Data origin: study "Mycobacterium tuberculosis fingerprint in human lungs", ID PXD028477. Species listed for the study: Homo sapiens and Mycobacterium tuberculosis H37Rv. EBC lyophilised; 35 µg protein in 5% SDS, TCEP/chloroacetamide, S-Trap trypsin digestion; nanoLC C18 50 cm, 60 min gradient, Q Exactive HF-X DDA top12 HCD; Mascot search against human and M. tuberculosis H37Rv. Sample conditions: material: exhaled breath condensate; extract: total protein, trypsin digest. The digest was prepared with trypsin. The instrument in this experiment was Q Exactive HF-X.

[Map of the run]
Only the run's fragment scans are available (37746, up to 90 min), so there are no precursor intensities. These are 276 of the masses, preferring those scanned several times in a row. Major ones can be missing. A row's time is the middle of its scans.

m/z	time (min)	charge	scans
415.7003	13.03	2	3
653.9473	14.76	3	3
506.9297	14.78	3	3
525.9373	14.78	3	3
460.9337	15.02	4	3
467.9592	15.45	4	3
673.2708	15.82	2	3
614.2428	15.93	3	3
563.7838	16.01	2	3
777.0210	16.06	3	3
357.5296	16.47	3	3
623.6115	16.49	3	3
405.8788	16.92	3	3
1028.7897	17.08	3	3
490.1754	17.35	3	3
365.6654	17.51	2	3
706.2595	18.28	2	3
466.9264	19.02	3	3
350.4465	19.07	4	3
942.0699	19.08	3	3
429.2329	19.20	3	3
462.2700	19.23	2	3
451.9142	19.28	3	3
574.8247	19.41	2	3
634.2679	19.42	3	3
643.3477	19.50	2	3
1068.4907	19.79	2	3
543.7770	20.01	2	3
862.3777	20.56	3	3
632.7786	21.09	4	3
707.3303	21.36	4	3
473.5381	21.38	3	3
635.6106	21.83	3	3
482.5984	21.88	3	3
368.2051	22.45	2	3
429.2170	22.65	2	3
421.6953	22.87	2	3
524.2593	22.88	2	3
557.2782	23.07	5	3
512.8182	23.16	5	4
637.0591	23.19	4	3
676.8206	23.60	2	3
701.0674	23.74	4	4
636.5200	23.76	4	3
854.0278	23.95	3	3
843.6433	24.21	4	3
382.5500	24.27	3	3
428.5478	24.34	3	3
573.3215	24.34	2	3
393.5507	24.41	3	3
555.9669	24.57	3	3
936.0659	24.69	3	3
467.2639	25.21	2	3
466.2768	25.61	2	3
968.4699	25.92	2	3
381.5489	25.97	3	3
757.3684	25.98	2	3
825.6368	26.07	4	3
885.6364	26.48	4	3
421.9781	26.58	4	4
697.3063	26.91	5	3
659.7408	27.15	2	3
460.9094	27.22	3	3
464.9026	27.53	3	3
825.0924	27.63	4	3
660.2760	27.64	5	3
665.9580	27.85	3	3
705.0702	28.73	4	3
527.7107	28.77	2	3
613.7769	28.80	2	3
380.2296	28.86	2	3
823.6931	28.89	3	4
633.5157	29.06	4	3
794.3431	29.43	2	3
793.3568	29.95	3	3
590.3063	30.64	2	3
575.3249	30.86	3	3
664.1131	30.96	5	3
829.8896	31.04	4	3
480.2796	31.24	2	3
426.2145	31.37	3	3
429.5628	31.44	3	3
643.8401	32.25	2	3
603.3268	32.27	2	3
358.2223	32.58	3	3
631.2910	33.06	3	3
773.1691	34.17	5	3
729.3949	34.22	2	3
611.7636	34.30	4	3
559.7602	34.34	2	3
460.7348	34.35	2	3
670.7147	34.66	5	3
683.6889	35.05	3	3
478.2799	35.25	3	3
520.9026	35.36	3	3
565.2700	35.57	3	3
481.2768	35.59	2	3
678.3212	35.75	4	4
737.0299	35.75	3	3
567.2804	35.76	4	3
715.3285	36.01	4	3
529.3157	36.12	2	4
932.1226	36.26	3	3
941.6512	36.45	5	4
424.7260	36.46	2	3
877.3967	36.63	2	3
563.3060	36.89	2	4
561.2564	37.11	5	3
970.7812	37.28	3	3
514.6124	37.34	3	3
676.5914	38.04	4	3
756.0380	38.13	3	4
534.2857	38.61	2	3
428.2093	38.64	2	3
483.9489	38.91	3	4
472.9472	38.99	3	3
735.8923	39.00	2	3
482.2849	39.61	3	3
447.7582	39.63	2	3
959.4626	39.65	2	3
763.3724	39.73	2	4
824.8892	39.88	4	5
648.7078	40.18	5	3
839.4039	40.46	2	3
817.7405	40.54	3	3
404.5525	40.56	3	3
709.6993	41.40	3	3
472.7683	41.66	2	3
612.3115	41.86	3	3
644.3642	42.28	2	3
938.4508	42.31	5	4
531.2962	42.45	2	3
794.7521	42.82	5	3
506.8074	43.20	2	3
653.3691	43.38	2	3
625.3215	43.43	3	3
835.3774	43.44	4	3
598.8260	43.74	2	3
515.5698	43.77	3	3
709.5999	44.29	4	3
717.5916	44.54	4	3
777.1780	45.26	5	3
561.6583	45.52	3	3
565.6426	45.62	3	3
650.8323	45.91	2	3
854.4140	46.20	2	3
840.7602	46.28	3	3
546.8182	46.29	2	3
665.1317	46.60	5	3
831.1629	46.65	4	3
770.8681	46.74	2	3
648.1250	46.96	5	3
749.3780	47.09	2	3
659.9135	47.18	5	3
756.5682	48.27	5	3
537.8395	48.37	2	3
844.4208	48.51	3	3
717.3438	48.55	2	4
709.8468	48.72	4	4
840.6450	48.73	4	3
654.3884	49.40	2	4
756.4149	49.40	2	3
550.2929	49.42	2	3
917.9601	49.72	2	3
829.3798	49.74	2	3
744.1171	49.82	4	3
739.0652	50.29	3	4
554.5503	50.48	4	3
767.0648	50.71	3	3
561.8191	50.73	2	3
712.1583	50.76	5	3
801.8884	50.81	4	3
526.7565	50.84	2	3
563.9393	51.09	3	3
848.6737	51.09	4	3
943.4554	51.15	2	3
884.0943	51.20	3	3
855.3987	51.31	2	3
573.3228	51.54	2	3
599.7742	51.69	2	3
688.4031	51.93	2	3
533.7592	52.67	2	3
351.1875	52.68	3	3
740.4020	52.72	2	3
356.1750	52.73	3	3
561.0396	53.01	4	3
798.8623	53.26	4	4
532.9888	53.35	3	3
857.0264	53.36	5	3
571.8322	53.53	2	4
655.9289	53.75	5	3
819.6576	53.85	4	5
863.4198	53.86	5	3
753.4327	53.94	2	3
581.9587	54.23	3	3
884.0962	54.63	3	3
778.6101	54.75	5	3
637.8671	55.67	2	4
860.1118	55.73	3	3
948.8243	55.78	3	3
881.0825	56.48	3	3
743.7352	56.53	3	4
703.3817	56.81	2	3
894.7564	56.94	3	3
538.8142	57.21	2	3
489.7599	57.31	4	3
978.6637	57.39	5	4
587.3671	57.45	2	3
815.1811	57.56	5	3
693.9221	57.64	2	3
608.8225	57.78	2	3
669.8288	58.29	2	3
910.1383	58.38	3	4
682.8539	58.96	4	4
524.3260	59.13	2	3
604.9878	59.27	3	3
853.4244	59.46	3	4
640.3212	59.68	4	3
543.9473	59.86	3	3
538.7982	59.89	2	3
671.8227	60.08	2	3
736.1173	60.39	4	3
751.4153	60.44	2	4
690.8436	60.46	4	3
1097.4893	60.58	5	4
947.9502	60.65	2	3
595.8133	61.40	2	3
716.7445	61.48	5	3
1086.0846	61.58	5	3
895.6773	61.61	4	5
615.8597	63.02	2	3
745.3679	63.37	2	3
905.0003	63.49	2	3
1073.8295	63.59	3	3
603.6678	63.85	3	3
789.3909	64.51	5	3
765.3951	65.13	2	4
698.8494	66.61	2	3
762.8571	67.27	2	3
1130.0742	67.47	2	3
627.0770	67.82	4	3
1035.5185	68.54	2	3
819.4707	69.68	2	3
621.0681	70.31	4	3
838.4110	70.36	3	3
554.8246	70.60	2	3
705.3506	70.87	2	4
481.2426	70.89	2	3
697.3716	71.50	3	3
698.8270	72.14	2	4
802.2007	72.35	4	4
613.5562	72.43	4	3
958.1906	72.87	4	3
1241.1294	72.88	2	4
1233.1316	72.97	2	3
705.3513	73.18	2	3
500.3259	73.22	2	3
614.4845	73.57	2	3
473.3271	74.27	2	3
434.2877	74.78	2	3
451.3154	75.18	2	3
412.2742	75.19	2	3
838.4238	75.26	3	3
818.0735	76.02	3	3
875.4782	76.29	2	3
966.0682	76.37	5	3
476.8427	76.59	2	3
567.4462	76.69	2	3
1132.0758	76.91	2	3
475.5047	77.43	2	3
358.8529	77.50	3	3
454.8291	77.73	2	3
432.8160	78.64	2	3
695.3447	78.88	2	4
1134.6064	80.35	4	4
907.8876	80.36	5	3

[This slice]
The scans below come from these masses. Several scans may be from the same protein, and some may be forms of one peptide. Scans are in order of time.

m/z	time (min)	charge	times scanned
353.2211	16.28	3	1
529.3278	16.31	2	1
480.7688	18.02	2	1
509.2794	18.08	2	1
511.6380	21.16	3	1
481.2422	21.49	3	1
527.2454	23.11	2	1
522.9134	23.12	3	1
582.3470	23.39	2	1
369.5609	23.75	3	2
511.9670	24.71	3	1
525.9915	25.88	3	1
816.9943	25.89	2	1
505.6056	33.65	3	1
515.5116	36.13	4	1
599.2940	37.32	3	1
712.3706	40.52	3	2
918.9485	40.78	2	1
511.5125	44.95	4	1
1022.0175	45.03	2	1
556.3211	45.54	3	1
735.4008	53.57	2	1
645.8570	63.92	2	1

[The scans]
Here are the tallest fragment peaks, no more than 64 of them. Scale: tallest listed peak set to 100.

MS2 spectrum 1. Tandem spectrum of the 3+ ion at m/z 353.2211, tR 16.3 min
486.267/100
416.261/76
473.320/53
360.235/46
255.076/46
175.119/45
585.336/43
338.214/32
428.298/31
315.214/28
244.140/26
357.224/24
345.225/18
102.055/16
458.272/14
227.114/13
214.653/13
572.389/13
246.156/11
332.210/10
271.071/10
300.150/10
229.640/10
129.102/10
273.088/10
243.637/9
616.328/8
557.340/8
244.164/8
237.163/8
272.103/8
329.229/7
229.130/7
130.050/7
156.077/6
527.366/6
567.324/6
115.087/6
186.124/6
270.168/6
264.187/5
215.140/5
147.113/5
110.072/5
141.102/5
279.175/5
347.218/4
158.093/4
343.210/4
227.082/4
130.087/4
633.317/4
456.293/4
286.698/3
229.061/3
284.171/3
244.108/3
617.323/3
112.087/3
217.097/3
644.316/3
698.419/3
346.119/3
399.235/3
Peak annotations:
102.055	immonium E
112.087	immonium R-17
158.093	y1-17
175.119	y1
227.114	b2-17
237.163	y3^2
243.637	b4^2
244.140	b2
286.698	y4^2
329.229	a3
343.210	y2-17
347.218	p-18^3
357.224	b3
360.235	y2
399.235	internal RIE
456.293	y3-17
458.272	a4
473.320	y3
486.267	b4
557.340	a5
567.324	b5-18
572.389	y4
585.336	b5
698.419	b6
Peptide candidates:
* SRIEVLK(cam)R - highly likely, 90%

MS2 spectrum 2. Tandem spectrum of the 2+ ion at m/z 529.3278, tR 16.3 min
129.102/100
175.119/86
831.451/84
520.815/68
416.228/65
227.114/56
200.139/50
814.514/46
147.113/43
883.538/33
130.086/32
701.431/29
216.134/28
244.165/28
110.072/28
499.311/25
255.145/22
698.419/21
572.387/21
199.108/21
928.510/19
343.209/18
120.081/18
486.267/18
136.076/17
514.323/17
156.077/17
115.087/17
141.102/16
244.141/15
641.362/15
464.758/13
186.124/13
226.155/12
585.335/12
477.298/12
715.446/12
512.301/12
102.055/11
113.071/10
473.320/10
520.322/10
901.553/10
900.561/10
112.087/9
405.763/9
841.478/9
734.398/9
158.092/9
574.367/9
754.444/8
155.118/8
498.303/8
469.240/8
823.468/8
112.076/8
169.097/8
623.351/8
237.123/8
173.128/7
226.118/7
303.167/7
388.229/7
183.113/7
Same neutral mass as scan 1, in a different charge state and at about the same time. The peaks in common include scan 1's b2, b4, b5, b6, y1, y3 and y4.
Peak annotations:
102.055	immonium E
112.087	immonium R-17
158.092	y1-17
175.119	y1
227.114	b2-17
244.141	b2
343.209	y2-17
469.240	b4-17
473.320	y3
477.298	y7-17^2
486.267	b4
498.303	internal RIEV
520.322	p-18^2
520.815	p-17^2
572.387	y4
585.335	b5
698.419	b6
701.431	y5
814.514	y6
883.538	b7
Peptide candidates:
* SRIEVLK(cam)R - highly likely, 90%

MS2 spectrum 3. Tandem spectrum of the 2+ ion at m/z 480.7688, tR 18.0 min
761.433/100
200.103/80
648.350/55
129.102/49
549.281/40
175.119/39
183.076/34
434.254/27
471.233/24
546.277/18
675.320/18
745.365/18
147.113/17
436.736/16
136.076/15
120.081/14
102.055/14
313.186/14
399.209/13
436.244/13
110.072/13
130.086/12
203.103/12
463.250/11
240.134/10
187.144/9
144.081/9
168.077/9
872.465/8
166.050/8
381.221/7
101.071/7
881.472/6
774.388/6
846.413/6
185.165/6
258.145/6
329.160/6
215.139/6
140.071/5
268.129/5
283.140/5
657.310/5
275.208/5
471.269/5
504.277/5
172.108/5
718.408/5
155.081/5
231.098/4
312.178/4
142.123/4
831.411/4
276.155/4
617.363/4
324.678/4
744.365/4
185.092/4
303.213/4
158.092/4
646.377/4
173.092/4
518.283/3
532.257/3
Peak annotations:
101.071	immonium Q
158.092	y1-17
172.108	a2
175.119	y1
183.076	b2-17
200.103	b2
303.213	y2
313.186	b3
324.678	y5^2
381.221	y6^2
434.254	y3
436.244	y7-18^2
436.736	y7-17^2
532.257	y4-17
549.281	y4
648.350	y5
761.433	y6
872.465	y7-17
Peptide candidates:
* AQLVDMKR - almost certain, 99%

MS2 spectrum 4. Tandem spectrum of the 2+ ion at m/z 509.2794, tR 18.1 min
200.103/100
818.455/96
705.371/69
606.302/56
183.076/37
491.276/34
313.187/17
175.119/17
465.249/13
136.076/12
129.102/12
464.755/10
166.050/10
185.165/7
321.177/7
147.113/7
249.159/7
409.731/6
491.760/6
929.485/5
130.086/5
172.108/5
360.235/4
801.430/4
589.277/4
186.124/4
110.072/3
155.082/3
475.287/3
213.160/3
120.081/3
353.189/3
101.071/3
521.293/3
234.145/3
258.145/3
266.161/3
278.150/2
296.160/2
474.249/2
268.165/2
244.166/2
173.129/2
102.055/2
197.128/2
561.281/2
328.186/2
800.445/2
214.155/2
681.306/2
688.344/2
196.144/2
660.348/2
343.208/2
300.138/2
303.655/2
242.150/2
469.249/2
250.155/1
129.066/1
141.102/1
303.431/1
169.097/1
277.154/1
Relative to scan 3, the neutral mass is about 57.02 Da heavier. The peaks in common include scan 3's b2, b3 and y1. Moved by the same mass, divided by the ion's charge: that scan's y2 to 360.235, y3 to 491.276, y4 to 606.302, y5 to 705.371, y5^2 to 353.189.
Peak annotations:
101.071	immonium Q
172.108	a2
175.119	y1
183.076	b2-17
185.165	internal LV-28
200.103	b2
213.160	internal LV
214.155	internal QL-28
242.150	internal QL
296.160	b3-17
303.655	y4^2
313.187	b3
328.186	internal LVD
343.208	y2-17
353.189	y5^2
360.235	y2
409.731	y6^2
464.755	y7-18^2
465.249	y7-17^2
474.249	y3-17
491.276	y3
589.277	y4-17
606.302	y4
688.344	y5-17
705.371	y5
800.445	y6-18
801.430	y6-17
818.455	y6
929.485	y7-17
Peptide candidates:
* AQLVDMK(cam)R - more likely than not, 75%

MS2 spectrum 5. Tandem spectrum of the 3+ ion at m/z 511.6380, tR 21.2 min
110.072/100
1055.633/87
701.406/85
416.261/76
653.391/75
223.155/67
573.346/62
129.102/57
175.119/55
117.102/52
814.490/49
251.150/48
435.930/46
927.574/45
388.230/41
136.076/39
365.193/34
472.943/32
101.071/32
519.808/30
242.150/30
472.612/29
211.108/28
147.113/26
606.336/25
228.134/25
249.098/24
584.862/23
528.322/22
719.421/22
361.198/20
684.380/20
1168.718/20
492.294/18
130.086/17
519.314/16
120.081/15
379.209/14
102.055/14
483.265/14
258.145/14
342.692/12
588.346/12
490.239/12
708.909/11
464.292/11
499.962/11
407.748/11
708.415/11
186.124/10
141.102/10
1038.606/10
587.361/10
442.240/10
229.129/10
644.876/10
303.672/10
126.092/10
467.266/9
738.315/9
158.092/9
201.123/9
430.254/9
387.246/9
Peak annotations:
101.071	immonium Q
110.072	immonium H
158.092	y1-17
175.119	y1
211.108	b2-17
223.155	internal HI-28
228.134	b2
242.150	internal IQ
251.150	internal HI
303.672	b5^2
342.692	y5-17^2
365.193	b3
379.209	internal QHI
388.230	y3
407.748	y6^2
435.930	y10^3
464.292	y7^2
492.294	internal HIQL
519.808	y8-17^2
528.322	y8^2
573.346	y4
584.862	y9^2
606.336	b5
644.876	y10-17^2
653.391	y10^2
684.380	y5-17
701.406	y5
708.909	y11-17^2
719.421	b6
814.490	y6
927.574	y7
1038.606	y8-17
1055.633	y8
1168.718	y9
Peptide candidates:
* VQHIQLLQK(cam)NVR - more likely than not, 75%

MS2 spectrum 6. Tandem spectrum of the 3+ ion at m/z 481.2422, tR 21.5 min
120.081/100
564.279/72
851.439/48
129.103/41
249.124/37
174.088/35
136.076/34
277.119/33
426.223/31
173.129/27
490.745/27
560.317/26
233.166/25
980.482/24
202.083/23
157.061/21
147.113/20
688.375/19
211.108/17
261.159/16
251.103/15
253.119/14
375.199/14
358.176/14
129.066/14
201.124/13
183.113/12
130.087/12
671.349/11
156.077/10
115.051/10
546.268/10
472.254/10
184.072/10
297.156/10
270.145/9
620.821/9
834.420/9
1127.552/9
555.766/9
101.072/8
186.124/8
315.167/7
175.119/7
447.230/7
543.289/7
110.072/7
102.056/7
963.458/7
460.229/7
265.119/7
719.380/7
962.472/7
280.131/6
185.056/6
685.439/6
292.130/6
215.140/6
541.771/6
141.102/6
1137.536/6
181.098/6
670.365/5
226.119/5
Peak annotations:
101.072	immonium Q
102.056	immonium E
120.081	immonium F
129.103	y1-18
130.087	y1-17
136.076	immonium Y
147.113	y1
173.129	internal SL-28
174.088	a2
183.113	internal SL-18
184.072	b2-18
185.056	b2-17
201.124	internal SL
202.083	b2
249.124	internal FE-28
261.159	y2
277.119	internal FE
292.130	internal YQ
297.156	b3-18
315.167	b3
358.176	y3-17
375.199	y3
426.223	y6^2
490.745	y7^2
543.289	y4-17
555.766	y8-17^2
560.317	y4
564.279	y8^2
620.821	y9^2
671.349	y5-17
688.375	y5
834.420	y6-17
851.439	y6
962.472	y7-18
963.458	y7-17
980.482	y7
1127.552	y8
Peptide candidates:
* NSLFEYQK(cam)NNK - highly likely, 90%

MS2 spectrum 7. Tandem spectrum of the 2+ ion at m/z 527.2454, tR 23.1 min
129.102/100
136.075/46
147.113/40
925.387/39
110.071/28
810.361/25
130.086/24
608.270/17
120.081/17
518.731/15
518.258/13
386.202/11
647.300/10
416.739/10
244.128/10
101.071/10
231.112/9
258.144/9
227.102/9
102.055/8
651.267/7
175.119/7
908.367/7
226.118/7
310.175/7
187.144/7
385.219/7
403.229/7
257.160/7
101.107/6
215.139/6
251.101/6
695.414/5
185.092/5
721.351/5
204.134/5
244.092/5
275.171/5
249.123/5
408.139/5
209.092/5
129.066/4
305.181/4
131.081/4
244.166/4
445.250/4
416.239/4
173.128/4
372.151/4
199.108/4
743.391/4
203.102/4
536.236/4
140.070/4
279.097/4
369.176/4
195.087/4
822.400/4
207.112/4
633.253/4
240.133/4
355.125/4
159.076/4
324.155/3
Peak annotations:
101.071	immonium Q
101.107	a1
102.055	immonium E
129.102	y1-18
130.086	y1-17
136.075	immonium Y
147.113	y1
226.118	b2-18
227.102	b2-17
244.092	internal DQ
244.128	b2
251.101	internal DY-28
257.160	y2-18
258.144	y2-17
275.171	y2
279.097	internal DY
324.155	y5^2
372.151	internal DQQ
385.219	y3-18
386.202	y3-17
403.229	y3
408.139	internal DYE
518.258	y4
518.731	p-17^2
536.236	b4
633.253	b5-18
647.300	y5
651.267	b5
810.361	y6
908.367	y7-17
925.387	y7
Peptide candidates:
* KDYEDQQK - almost certain, 99%

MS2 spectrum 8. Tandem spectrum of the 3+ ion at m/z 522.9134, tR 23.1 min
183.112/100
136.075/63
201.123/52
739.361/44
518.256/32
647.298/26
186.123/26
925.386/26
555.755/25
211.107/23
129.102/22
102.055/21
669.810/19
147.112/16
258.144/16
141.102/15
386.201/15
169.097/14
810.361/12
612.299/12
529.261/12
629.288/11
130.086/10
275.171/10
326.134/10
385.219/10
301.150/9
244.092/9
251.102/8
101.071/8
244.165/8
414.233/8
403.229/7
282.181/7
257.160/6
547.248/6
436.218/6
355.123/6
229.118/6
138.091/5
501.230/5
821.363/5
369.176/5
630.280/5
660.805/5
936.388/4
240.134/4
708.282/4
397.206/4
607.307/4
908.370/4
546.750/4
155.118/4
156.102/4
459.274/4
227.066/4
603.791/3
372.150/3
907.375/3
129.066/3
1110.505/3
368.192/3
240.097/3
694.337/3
Relative to scan 7, the neutral mass is about 513.24 Da heavier. Shared peaks include scan 7's y1, y2, y3, y4, y5, y6 and y7.
Peak annotations:
101.071	immonium Q
102.055	a1
129.102	y1-18
130.086	y1-17
136.075	immonium Y
138.091	y2^2
147.112	y1
201.123	a2
211.107	b2-18
229.118	b2
244.092	internal DQ
257.160	y2-18
258.144	y2-17
275.171	y2
301.150	internal K(cam)D
326.134	b3-18
372.150	internal DQQ
385.219	y3-18
386.201	y3-17
403.229	y3
414.233	internal DLK(cam)
501.230	y4-17
518.256	y4
529.261	internal DLK(cam)D
546.750	y8-18^2
547.248	y8-17^2
555.755	y8^2
612.299	y9^2
629.288	y5-18
647.298	y5
660.805	y10-18^2
669.810	y10^2
739.361	b6-18
810.361	y6
907.375	y7-18
925.386	y7
1110.505	y8
Peptide candidates:
* EVDLK(cam)DYEDQQK - highly likely, 90%

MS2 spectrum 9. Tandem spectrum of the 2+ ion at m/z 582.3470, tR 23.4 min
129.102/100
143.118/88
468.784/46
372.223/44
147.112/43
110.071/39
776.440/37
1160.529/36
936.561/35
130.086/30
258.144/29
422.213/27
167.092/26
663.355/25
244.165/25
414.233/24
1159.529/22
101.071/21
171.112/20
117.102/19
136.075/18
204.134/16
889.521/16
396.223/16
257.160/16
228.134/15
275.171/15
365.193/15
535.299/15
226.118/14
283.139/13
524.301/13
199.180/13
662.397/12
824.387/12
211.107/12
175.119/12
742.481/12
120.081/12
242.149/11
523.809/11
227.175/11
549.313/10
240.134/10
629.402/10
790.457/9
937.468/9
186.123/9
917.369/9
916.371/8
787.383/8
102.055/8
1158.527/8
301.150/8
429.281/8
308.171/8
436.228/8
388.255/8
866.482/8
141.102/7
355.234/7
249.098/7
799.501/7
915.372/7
Peak annotations:
101.071	immonium Q
110.071	immonium H
129.102	y1-18
130.086	y1-17
147.112	y1
211.107	b2-17
228.134	b2
257.160	y2-18
258.144	y2-17
275.171	y2
355.234	internal IQL
388.255	y3
422.213	b3
436.228	internal QH(cam)I
468.784	y7^2
524.301	y8-17^2
535.299	b4
549.313	internal H(cam)IQL
629.402	y5
663.355	b5
742.481	y6
776.440	b6
889.521	b7
936.561	y7
Peptide candidates:
* VQH(cam)IQLLQK - more likely than not, 75%

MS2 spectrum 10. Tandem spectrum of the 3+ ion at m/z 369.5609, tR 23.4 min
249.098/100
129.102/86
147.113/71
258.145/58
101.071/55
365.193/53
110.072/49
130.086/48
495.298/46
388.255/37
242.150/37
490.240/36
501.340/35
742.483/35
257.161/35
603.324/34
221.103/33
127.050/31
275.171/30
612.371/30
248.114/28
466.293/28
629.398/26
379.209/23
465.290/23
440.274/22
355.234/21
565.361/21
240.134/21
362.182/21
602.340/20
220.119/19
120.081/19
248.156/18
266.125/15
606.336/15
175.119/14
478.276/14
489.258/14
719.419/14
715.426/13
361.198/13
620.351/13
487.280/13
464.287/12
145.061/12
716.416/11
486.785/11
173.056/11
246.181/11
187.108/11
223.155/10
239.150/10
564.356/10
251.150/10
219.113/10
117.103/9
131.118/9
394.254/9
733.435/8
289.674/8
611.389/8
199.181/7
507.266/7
Peak annotations:
101.071	immonium Q
110.072	immonium H
129.102	y1-18
130.086	y1-17
147.113	y1
257.161	y2-18
258.145	y2-17
275.171	y2
355.234	internal IQL
365.193	b3
379.209	internal QHI
388.255	y3
440.274	y7^2
478.276	b4
501.340	y4
507.266	internal QHIQ
606.336	b5
612.371	y5-17
629.398	y5
719.419	b6
742.483	y6
Peptide candidates:
* VQHIQLLQK - almost certain, 99%

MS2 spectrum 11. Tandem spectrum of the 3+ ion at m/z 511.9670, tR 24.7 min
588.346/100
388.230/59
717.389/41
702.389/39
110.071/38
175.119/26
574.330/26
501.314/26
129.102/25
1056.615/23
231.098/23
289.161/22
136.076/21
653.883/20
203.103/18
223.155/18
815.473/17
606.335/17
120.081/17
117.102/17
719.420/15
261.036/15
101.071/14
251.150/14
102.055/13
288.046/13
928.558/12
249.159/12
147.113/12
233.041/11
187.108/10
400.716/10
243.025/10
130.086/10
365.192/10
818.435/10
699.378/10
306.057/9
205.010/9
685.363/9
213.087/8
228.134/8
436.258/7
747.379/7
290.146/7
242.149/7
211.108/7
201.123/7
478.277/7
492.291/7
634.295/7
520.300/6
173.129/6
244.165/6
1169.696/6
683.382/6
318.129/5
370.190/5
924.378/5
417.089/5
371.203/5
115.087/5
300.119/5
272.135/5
Relative to scan 10, this peptide measures about 427.22 Da heavier. The peaks in common include that scan's b3, b4, b5 and b6. Shifted by that mass: that scan's y1 to 574.330 (y4 here), y2 to 702.389 (y5 here), y3 to 815.473 (y6 here), y4 to 928.558 (y7 here), y5 to 1056.615 (y8 here).
Peak annotations:
101.071	immonium Q
110.071	immonium H
175.119	y1
211.108	b2-17
228.134	b2
365.192	b3
371.203	y3-17
388.230	y3
436.258	y10^3
478.277	b4
492.291	internal HIQL
520.300	y8-17^2
574.330	y4
606.335	b5
653.883	y10^2
685.363	y5-17
702.389	y5
719.420	b6
815.473	y6
928.558	y7
1056.615	y8
1169.696	y9
Peptide candidates:
* VQHIQLLQK(cm)NVR - more likely than not, 75%

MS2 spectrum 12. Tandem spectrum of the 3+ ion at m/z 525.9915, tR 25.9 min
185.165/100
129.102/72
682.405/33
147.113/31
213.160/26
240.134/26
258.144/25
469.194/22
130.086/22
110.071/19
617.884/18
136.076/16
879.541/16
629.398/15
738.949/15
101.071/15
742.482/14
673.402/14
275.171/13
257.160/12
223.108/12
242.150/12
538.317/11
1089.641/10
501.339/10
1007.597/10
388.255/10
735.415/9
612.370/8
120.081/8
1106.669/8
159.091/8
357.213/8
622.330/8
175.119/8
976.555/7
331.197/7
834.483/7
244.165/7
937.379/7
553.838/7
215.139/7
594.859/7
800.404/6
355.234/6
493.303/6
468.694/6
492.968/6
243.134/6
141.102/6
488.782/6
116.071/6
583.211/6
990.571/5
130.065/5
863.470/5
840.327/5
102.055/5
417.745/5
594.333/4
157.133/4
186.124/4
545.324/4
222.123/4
Compared with scan 10, this peptide measures about 469.29 Da heavier. Shared peaks include that scan's y1, y2, y3, y4, y5 and y6. Moved by the same mass: scan 10's b3 to 834.483 (b7 here).
Peak annotations:
101.071	immonium Q
102.055	immonium E
110.071	immonium H
129.102	y1-18
130.086	y1-17
147.113	y1
185.165	a2
213.160	b2
215.139	internal IE-28
242.150	internal IQ
243.134	internal IE
257.160	y2-18
258.144	y2-17
275.171	y2
355.234	internal IQL
357.213	internal EKV
388.255	y3
417.745	b7^2
492.968	y12^3
493.303	y12^3 M+1
501.339	y4
538.317	b9^2
545.324	y9-17^2
553.838	y9^2
594.859	b10^2
612.370	y5-17
617.884	y10^2
629.398	y5
673.402	y11-18^2
682.405	y11^2
738.949	y12^2
742.482	y6
834.483	b7
879.541	y7
990.571	y8-17
1007.597	y8
1089.641	y9-17
1106.669	y9
Peptide candidates:
* VIEKVQHIQLLQK - almost certain, 99%

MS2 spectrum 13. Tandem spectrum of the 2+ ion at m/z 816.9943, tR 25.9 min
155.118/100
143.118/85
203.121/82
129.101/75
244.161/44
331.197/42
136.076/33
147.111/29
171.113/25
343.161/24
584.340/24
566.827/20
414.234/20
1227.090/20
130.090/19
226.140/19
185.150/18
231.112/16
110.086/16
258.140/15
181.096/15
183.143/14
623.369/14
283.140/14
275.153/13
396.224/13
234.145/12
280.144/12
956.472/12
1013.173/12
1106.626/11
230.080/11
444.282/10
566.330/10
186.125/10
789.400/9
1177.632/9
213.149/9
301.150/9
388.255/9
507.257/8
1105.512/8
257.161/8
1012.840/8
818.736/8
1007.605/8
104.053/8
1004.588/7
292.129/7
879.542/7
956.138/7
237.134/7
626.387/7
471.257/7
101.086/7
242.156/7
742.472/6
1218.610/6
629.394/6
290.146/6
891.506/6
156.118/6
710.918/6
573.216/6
Peak annotations:
129.101	y1-18
147.111	y1
257.161	y2-18
388.255	y3
566.827	b9^2
623.369	b10^2
626.387	b5
629.394	y5
710.918	y11^2
879.542	y7
891.506	b7
1004.588	b8
1007.605	y8
Peptide candidates:
* VIEK(cam)VQHIQLLQK - less likely, 35%

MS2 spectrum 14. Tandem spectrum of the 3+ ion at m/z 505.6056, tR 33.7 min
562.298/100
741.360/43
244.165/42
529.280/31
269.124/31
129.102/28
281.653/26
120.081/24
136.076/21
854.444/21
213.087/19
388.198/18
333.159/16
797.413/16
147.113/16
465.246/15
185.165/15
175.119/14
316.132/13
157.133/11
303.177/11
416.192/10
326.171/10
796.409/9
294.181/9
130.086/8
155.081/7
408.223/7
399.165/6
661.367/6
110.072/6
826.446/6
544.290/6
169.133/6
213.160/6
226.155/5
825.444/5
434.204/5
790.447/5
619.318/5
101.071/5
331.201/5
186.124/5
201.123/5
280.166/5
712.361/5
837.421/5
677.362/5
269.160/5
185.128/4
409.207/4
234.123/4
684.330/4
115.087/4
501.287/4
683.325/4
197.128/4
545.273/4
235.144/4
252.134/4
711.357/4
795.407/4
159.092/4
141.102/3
Peak annotations:
120.081	immonium F
129.102	y1-18
130.086	y1-17
147.113	y1
155.081	internal PG
169.133	internal PV-28
185.165	internal LV-28
197.128	internal PV
213.087	internal PD
213.160	internal LV
269.124	internal PGN
269.160	b2-64
281.653	y5^2
294.181	y2
316.132	b2-17
326.171	internal PDL
333.159	b2
408.223	y3
409.207	internal PVPD
416.192	internal PGNF
465.246	y4
501.287	a4
529.280	b4
545.273	y5-17
562.298	y5
661.367	y6
677.362	b6-64
741.360	b6
790.447	b7-64
826.446	a7
837.421	b7-17
854.444	b7
Peptide candidates:
* M(ox)K(cam)PVPDLVPGNFK - more likely than not, 65%
* (cam)-M(ox)KPVPDLVPGNFK - less likely, 10%

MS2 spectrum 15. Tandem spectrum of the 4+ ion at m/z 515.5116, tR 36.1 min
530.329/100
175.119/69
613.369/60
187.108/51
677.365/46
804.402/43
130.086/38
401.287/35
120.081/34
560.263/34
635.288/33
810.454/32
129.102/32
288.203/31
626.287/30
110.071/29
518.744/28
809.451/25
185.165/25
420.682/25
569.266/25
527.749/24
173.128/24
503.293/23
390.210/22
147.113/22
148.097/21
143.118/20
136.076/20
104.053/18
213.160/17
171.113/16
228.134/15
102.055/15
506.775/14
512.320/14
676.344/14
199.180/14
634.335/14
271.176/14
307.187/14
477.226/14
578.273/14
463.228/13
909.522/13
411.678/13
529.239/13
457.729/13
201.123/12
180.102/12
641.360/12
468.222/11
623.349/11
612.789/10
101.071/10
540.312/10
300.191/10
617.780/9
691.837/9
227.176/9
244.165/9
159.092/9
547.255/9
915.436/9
Peak annotations:
102.055	immonium E
104.053	immonium M
110.071	immonium H
173.128	internal SL-28
175.119	y1
199.180	internal IL-28
201.123	internal SL
227.176	internal IL
228.134	internal NI
271.176	y2-17
288.203	y2
401.287	y3
411.678	b7-18^2
420.682	b7^2
468.222	b8-18^2
477.226	b8^2
512.320	y4-18
518.744	b9-18^2
527.749	b9^2
529.239	b4
530.329	y4
569.266	b10-18^2
578.273	b10^2
613.369	y5-64
626.287	b11-18^2
635.288	b11^2
677.365	y5
691.837	b12^2
Peptide candidates:
* (cam)-NNKDSHSLTTNIM(ox)EILR - about even, 45%
* NNK(cam)DSHSLTTNIM(ox)EILR - less likely, 25%

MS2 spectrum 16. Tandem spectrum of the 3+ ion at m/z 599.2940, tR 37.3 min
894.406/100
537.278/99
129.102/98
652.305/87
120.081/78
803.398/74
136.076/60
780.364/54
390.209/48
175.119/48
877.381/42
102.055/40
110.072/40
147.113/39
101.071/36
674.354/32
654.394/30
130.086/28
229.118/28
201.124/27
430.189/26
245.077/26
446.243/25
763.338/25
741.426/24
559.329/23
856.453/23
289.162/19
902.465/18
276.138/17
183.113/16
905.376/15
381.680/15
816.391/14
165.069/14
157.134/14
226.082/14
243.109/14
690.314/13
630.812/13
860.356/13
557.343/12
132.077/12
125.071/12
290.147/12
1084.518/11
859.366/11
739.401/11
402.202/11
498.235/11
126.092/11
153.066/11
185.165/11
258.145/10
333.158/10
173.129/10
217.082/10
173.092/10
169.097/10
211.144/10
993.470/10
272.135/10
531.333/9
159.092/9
Peak annotations:
101.071	immonium Q
102.055	immonium E
120.081	immonium F
175.119	y1
201.124	internal ID-28
217.082	internal DE-28
229.118	internal ID
243.109	internal NQ
245.077	internal DE
272.135	y2-17
276.138	b2
289.162	y2
333.158	b3
381.680	y6-18^2
390.209	y3
402.202	b7^2
446.243	b4
531.333	a5
537.278	y4
559.329	b5
652.305	y5
674.354	b6
739.401	b7-64
763.338	y6-17
780.364	y6
803.398	b7
877.381	y7-17
894.406	y7
902.465	b8
993.470	y8
Peptide candidates:
* M(ox)KGLIDEVNQDFTNR - almost certain, 99%

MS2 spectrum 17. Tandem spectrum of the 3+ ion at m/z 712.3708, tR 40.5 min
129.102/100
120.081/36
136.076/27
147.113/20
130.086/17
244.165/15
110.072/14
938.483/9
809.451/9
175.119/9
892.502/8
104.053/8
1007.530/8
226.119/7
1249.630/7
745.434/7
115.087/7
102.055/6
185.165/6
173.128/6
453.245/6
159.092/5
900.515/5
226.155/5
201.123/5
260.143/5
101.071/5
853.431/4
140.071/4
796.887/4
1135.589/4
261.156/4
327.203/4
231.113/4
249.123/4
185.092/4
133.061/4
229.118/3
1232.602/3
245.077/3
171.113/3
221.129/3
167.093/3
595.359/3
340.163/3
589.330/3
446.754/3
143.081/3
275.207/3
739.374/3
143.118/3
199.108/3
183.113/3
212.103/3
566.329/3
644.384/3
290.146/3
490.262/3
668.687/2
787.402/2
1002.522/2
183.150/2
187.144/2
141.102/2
Peak annotations:
101.071	immonium Q
102.055	immonium E
104.053	immonium M
120.081	immonium F
129.102	y1-18
130.086	y1-17
147.113	y1
260.143	b2
261.156	y2
446.754	y7^2
644.384	y5
668.687	y17^3
739.374	y12^2
745.434	y6
787.402	b7
796.887	y13^2
853.431	y14^2
892.502	y7
938.483	y16^2
1002.522	y17^2
1007.530	y8
1135.589	y9
1232.602	y10-17
1249.630	y10
Peptide candidates:
* MKGLIDEVNQDFTNRINK - almost certain, 99%

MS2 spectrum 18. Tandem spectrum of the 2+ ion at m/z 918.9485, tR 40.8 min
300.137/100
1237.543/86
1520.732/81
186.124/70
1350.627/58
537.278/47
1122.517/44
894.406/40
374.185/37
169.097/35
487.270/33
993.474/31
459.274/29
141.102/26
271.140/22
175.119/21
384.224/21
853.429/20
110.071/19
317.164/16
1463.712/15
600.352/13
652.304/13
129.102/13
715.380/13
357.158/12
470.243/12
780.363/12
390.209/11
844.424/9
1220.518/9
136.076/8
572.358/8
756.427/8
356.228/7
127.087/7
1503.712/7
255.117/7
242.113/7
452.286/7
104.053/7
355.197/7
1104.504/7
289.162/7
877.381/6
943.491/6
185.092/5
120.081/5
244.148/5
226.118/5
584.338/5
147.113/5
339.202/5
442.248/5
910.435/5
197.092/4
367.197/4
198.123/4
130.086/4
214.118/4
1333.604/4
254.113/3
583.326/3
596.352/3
Against scan 16, this peptide measures about 41.02 Da heavier. Recurring here: that scan's y1, y2, y3, y4, y5, y6, y7 and y8. Shifted by that mass: scan 16's b2 to 317.164, b3 to 374.185, b4 to 487.270, b5 to 600.352, b6 to 715.380.
Peak annotations:
104.053	immonium M
120.081	immonium F
175.119	y1
186.124	internal VN-28
214.118	internal VN
289.162	y2
300.137	b2-17
317.164	b2
356.228	internal K(cam)GL
357.158	b3-17
374.185	b3
390.209	y3
459.274	a4
470.243	b4-17
487.270	b4
537.278	y4
572.358	a5
583.326	b5-17
600.352	b5
652.304	y5
715.380	b6
780.363	y6
844.424	b7
853.429	y14^2
877.381	y7-17
894.406	y7
910.435	p-17^2
943.491	b8
993.474	y8
1104.504	y9-18
1122.517	y9
1220.518	y10-17
1237.543	y10
1333.604	y11-17
1350.627	y11
1463.712	y12
1503.712	y13-17
1520.732	y13
Peptide candidates:
* MK(cam)GLIDEVNQDFTNR - more likely than not, 75%

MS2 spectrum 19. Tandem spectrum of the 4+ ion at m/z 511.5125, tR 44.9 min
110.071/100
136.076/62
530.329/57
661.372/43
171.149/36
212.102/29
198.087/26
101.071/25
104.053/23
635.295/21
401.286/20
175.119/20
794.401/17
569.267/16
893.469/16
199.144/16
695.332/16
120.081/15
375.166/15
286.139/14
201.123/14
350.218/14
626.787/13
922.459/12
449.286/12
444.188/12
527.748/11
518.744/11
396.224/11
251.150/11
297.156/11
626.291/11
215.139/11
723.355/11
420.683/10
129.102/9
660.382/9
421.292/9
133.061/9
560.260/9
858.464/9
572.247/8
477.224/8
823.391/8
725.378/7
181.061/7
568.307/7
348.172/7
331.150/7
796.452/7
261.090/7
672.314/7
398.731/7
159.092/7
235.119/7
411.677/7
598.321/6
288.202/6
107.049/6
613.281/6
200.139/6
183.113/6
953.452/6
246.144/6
Peak annotations:
104.053	immonium M
110.071	immonium H
175.119	y1
288.202	y2
401.286	y3
411.677	b7-18^2
420.683	b7^2
477.224	b8^2
518.744	b9-18^2
527.748	b9^2
530.329	y4
569.267	b10-18^2
626.291	b11-18^2
626.787	b11-17^2
635.295	b11^2
661.372	y5
953.452	b8
Peptide candidates:
* NNK(cam)DSHSLTTNIMEILR - about even, 40%
* (cam)-NNKDSHSLTTNIMEILR - less likely, 20%
* NNKDSH(cam)SLTTNIMEILR - less likely, 10%

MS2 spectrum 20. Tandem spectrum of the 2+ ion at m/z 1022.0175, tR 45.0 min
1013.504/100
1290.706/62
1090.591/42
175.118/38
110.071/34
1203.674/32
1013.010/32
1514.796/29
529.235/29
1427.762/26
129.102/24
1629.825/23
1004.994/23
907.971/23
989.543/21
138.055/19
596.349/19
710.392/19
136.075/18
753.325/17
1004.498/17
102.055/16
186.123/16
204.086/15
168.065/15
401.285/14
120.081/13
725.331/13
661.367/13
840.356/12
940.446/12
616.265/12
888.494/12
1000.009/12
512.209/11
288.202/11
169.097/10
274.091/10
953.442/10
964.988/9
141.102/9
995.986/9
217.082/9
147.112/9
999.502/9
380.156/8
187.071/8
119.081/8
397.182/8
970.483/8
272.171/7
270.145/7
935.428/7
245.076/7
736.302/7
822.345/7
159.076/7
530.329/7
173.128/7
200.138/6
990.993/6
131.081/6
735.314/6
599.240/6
Peak annotations:
102.055	immonium E
110.071	immonium H
175.118	y1
288.202	y2
397.182	b3-17
401.285	y3
512.209	b4-17
529.235	b4
530.329	y4
599.240	b5-17
616.265	b5
661.367	y5
725.331	a6
735.314	b6-18
736.302	b6-17
753.325	b6
822.345	b7-18
840.356	b7
888.494	y7
907.971	y15^2
935.428	b8-18
953.442	b8
964.988	y16^2
989.543	y8
1013.010	p-18^2
1013.504	p-17^2
1090.591	y9
1203.674	y10
1290.706	y11
1427.762	y12
1514.796	y13
1629.825	y14
Peptide candidates:
* NNK(cam)DSHSLTTNIMEILR - highly likely, 85%
* (cam)-NNKDSHSLTTNIMEILR - less likely, 5%

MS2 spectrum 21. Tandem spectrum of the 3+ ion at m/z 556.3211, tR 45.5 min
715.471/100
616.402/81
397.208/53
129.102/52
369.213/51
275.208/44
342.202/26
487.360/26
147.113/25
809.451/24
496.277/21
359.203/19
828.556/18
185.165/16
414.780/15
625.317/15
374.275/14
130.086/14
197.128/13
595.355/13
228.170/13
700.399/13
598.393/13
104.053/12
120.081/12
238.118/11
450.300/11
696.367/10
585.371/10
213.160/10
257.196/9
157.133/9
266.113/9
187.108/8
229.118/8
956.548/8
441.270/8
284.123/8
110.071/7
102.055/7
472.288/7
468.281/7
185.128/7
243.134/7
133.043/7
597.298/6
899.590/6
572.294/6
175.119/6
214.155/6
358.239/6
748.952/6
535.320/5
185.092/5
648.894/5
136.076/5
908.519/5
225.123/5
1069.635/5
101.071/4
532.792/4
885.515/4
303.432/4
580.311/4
Peak annotations:
101.071	a1
102.055	immonium E
175.119	y1
214.155	a2
225.123	b2-17
359.203	y3
472.288	y4
532.792	b9-18^2
535.320	y9^2
580.311	b5-18
585.371	y5
700.399	y6
885.515	y7
956.548	y8
1069.635	y9
Peptide candidates:
* QLEQVIAK(cam)DLLPSR - about even, 40%

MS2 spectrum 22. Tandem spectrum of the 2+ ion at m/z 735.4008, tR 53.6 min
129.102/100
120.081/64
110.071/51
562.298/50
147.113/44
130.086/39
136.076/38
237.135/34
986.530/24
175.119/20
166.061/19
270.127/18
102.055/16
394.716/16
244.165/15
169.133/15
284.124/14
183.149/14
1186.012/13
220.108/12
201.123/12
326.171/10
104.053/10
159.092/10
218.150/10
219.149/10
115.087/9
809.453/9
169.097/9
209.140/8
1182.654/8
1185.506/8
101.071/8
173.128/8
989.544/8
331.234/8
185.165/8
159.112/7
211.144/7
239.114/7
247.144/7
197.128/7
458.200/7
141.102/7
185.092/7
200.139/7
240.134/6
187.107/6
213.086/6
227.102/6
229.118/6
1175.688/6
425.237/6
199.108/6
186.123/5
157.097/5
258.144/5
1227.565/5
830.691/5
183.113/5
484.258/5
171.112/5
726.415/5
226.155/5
Peak annotations:
104.053	immonium M
120.081	immonium F
129.102	y1-18
130.086	y1-17
147.113	y1
270.127	b2-18
326.171	internal PDL
425.237	internal VPDL
484.258	b4
562.298	y5
986.530	y9
1182.654	y11
Peptide candidates:
* (fo)-MKPVPDLVPGNFK - less likely, 25%

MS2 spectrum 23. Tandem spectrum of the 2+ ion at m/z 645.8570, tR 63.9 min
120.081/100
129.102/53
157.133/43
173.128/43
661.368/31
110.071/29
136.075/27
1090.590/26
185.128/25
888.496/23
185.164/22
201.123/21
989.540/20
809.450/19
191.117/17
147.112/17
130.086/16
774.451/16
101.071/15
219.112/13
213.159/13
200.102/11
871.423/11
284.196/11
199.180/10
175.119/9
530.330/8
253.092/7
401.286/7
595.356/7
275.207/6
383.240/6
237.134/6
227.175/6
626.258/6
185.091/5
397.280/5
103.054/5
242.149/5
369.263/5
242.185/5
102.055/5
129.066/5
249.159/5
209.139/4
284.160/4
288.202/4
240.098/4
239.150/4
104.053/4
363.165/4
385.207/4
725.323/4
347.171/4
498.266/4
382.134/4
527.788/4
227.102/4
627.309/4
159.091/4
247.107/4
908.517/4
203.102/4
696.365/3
Relative to scan 20, this peptide measures about 752.32 Da lighter. Recurring here: that scan's y1, y2, y3, y4, y5, y7, y8 and y9. Moved by the same mass: scan 20's b8 to 201.123 (b2 here).
Peak annotations:
102.055	immonium E
104.053	immonium M
173.128	a2
175.119	y1
201.123	b2
284.160	b3-18
288.202	y2
385.207	b4-18
401.286	y3
530.330	y4
661.368	y5
774.451	y6
888.496	y7
989.540	y8
1090.590	y9
Peptide candidates:
* SLTTNIMEILR - almost certain, 99%

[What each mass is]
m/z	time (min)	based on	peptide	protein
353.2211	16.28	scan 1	SRIEVLK(cam)R	FGA
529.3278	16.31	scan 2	SRIEVLK(cam)R	FGA
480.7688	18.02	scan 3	AQLVDMKR	FGA
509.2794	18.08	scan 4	AQLVDMK(cam)R (uncertain)	FGA, if the peptide is right
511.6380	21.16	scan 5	VQHIQLLQK(cam)NVR (uncertain)	FGA, if the peptide is right
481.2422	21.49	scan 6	NSLFEYQK(cam)NNK	FGA
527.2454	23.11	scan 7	KDYEDQQK	FGA
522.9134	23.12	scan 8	EVDLK(cam)DYEDQQK	FGA
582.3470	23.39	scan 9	VQH(cam)IQLLQK (uncertain)	FGA, if the peptide is right
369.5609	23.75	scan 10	VQHIQLLQK	FGA
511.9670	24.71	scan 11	VQHIQLLQK(cm)NVR (uncertain)	FGA, if the peptide is right
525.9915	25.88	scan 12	VIEKVQHIQLLQK	FGA
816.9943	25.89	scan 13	VIEK(cam)VQHIQLLQK (only a guess)	FGA, if the peptide is right
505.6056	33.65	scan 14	M(ox)K(cam)PVPDLVPGNFK (uncertain)	FGA, if the peptide is right
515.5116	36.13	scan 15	(cam)-NNKDSHSLTTNIM(ox)EILR (only a guess)	FGA, if the peptide is right
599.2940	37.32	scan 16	M(ox)KGLIDEVNQDFTNR	FGA
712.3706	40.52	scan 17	MKGLIDEVNQDFTNRINK	FGA
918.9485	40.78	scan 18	MK(cam)GLIDEVNQDFTNR (uncertain)	FGA, if the peptide is right
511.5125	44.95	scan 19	NNK(cam)DSHSLTTNIMEILR (only a guess)	FGA, if the peptide is right
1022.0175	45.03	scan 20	NNK(cam)DSHSLTTNIMEILR (site uncertain)	FGA
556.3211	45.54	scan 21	QLEQVIAK(cam)DLLPSR (only a guess)	FGA, if the peptide is right
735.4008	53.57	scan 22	(fo)-MKPVPDLVPGNFK (only a guess)	FGA, if the peptide is right
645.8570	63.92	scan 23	SLTTNIMEILR	FGA

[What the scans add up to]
- Scans 1, 2, 3, 6, 7, 8, 10, 12, 16, 17, 20 and 23: 11 peptides of Fibrinogen alpha chain (FGA, P02671). These scans cover residues 70-87, 90-114, 136-143, 145-157, 161-168 and 191-202 of its 866 residues. Scans 4, 5, 9, 11, 13, 14, 15, 18, 19, 21 and 22 may belong here too.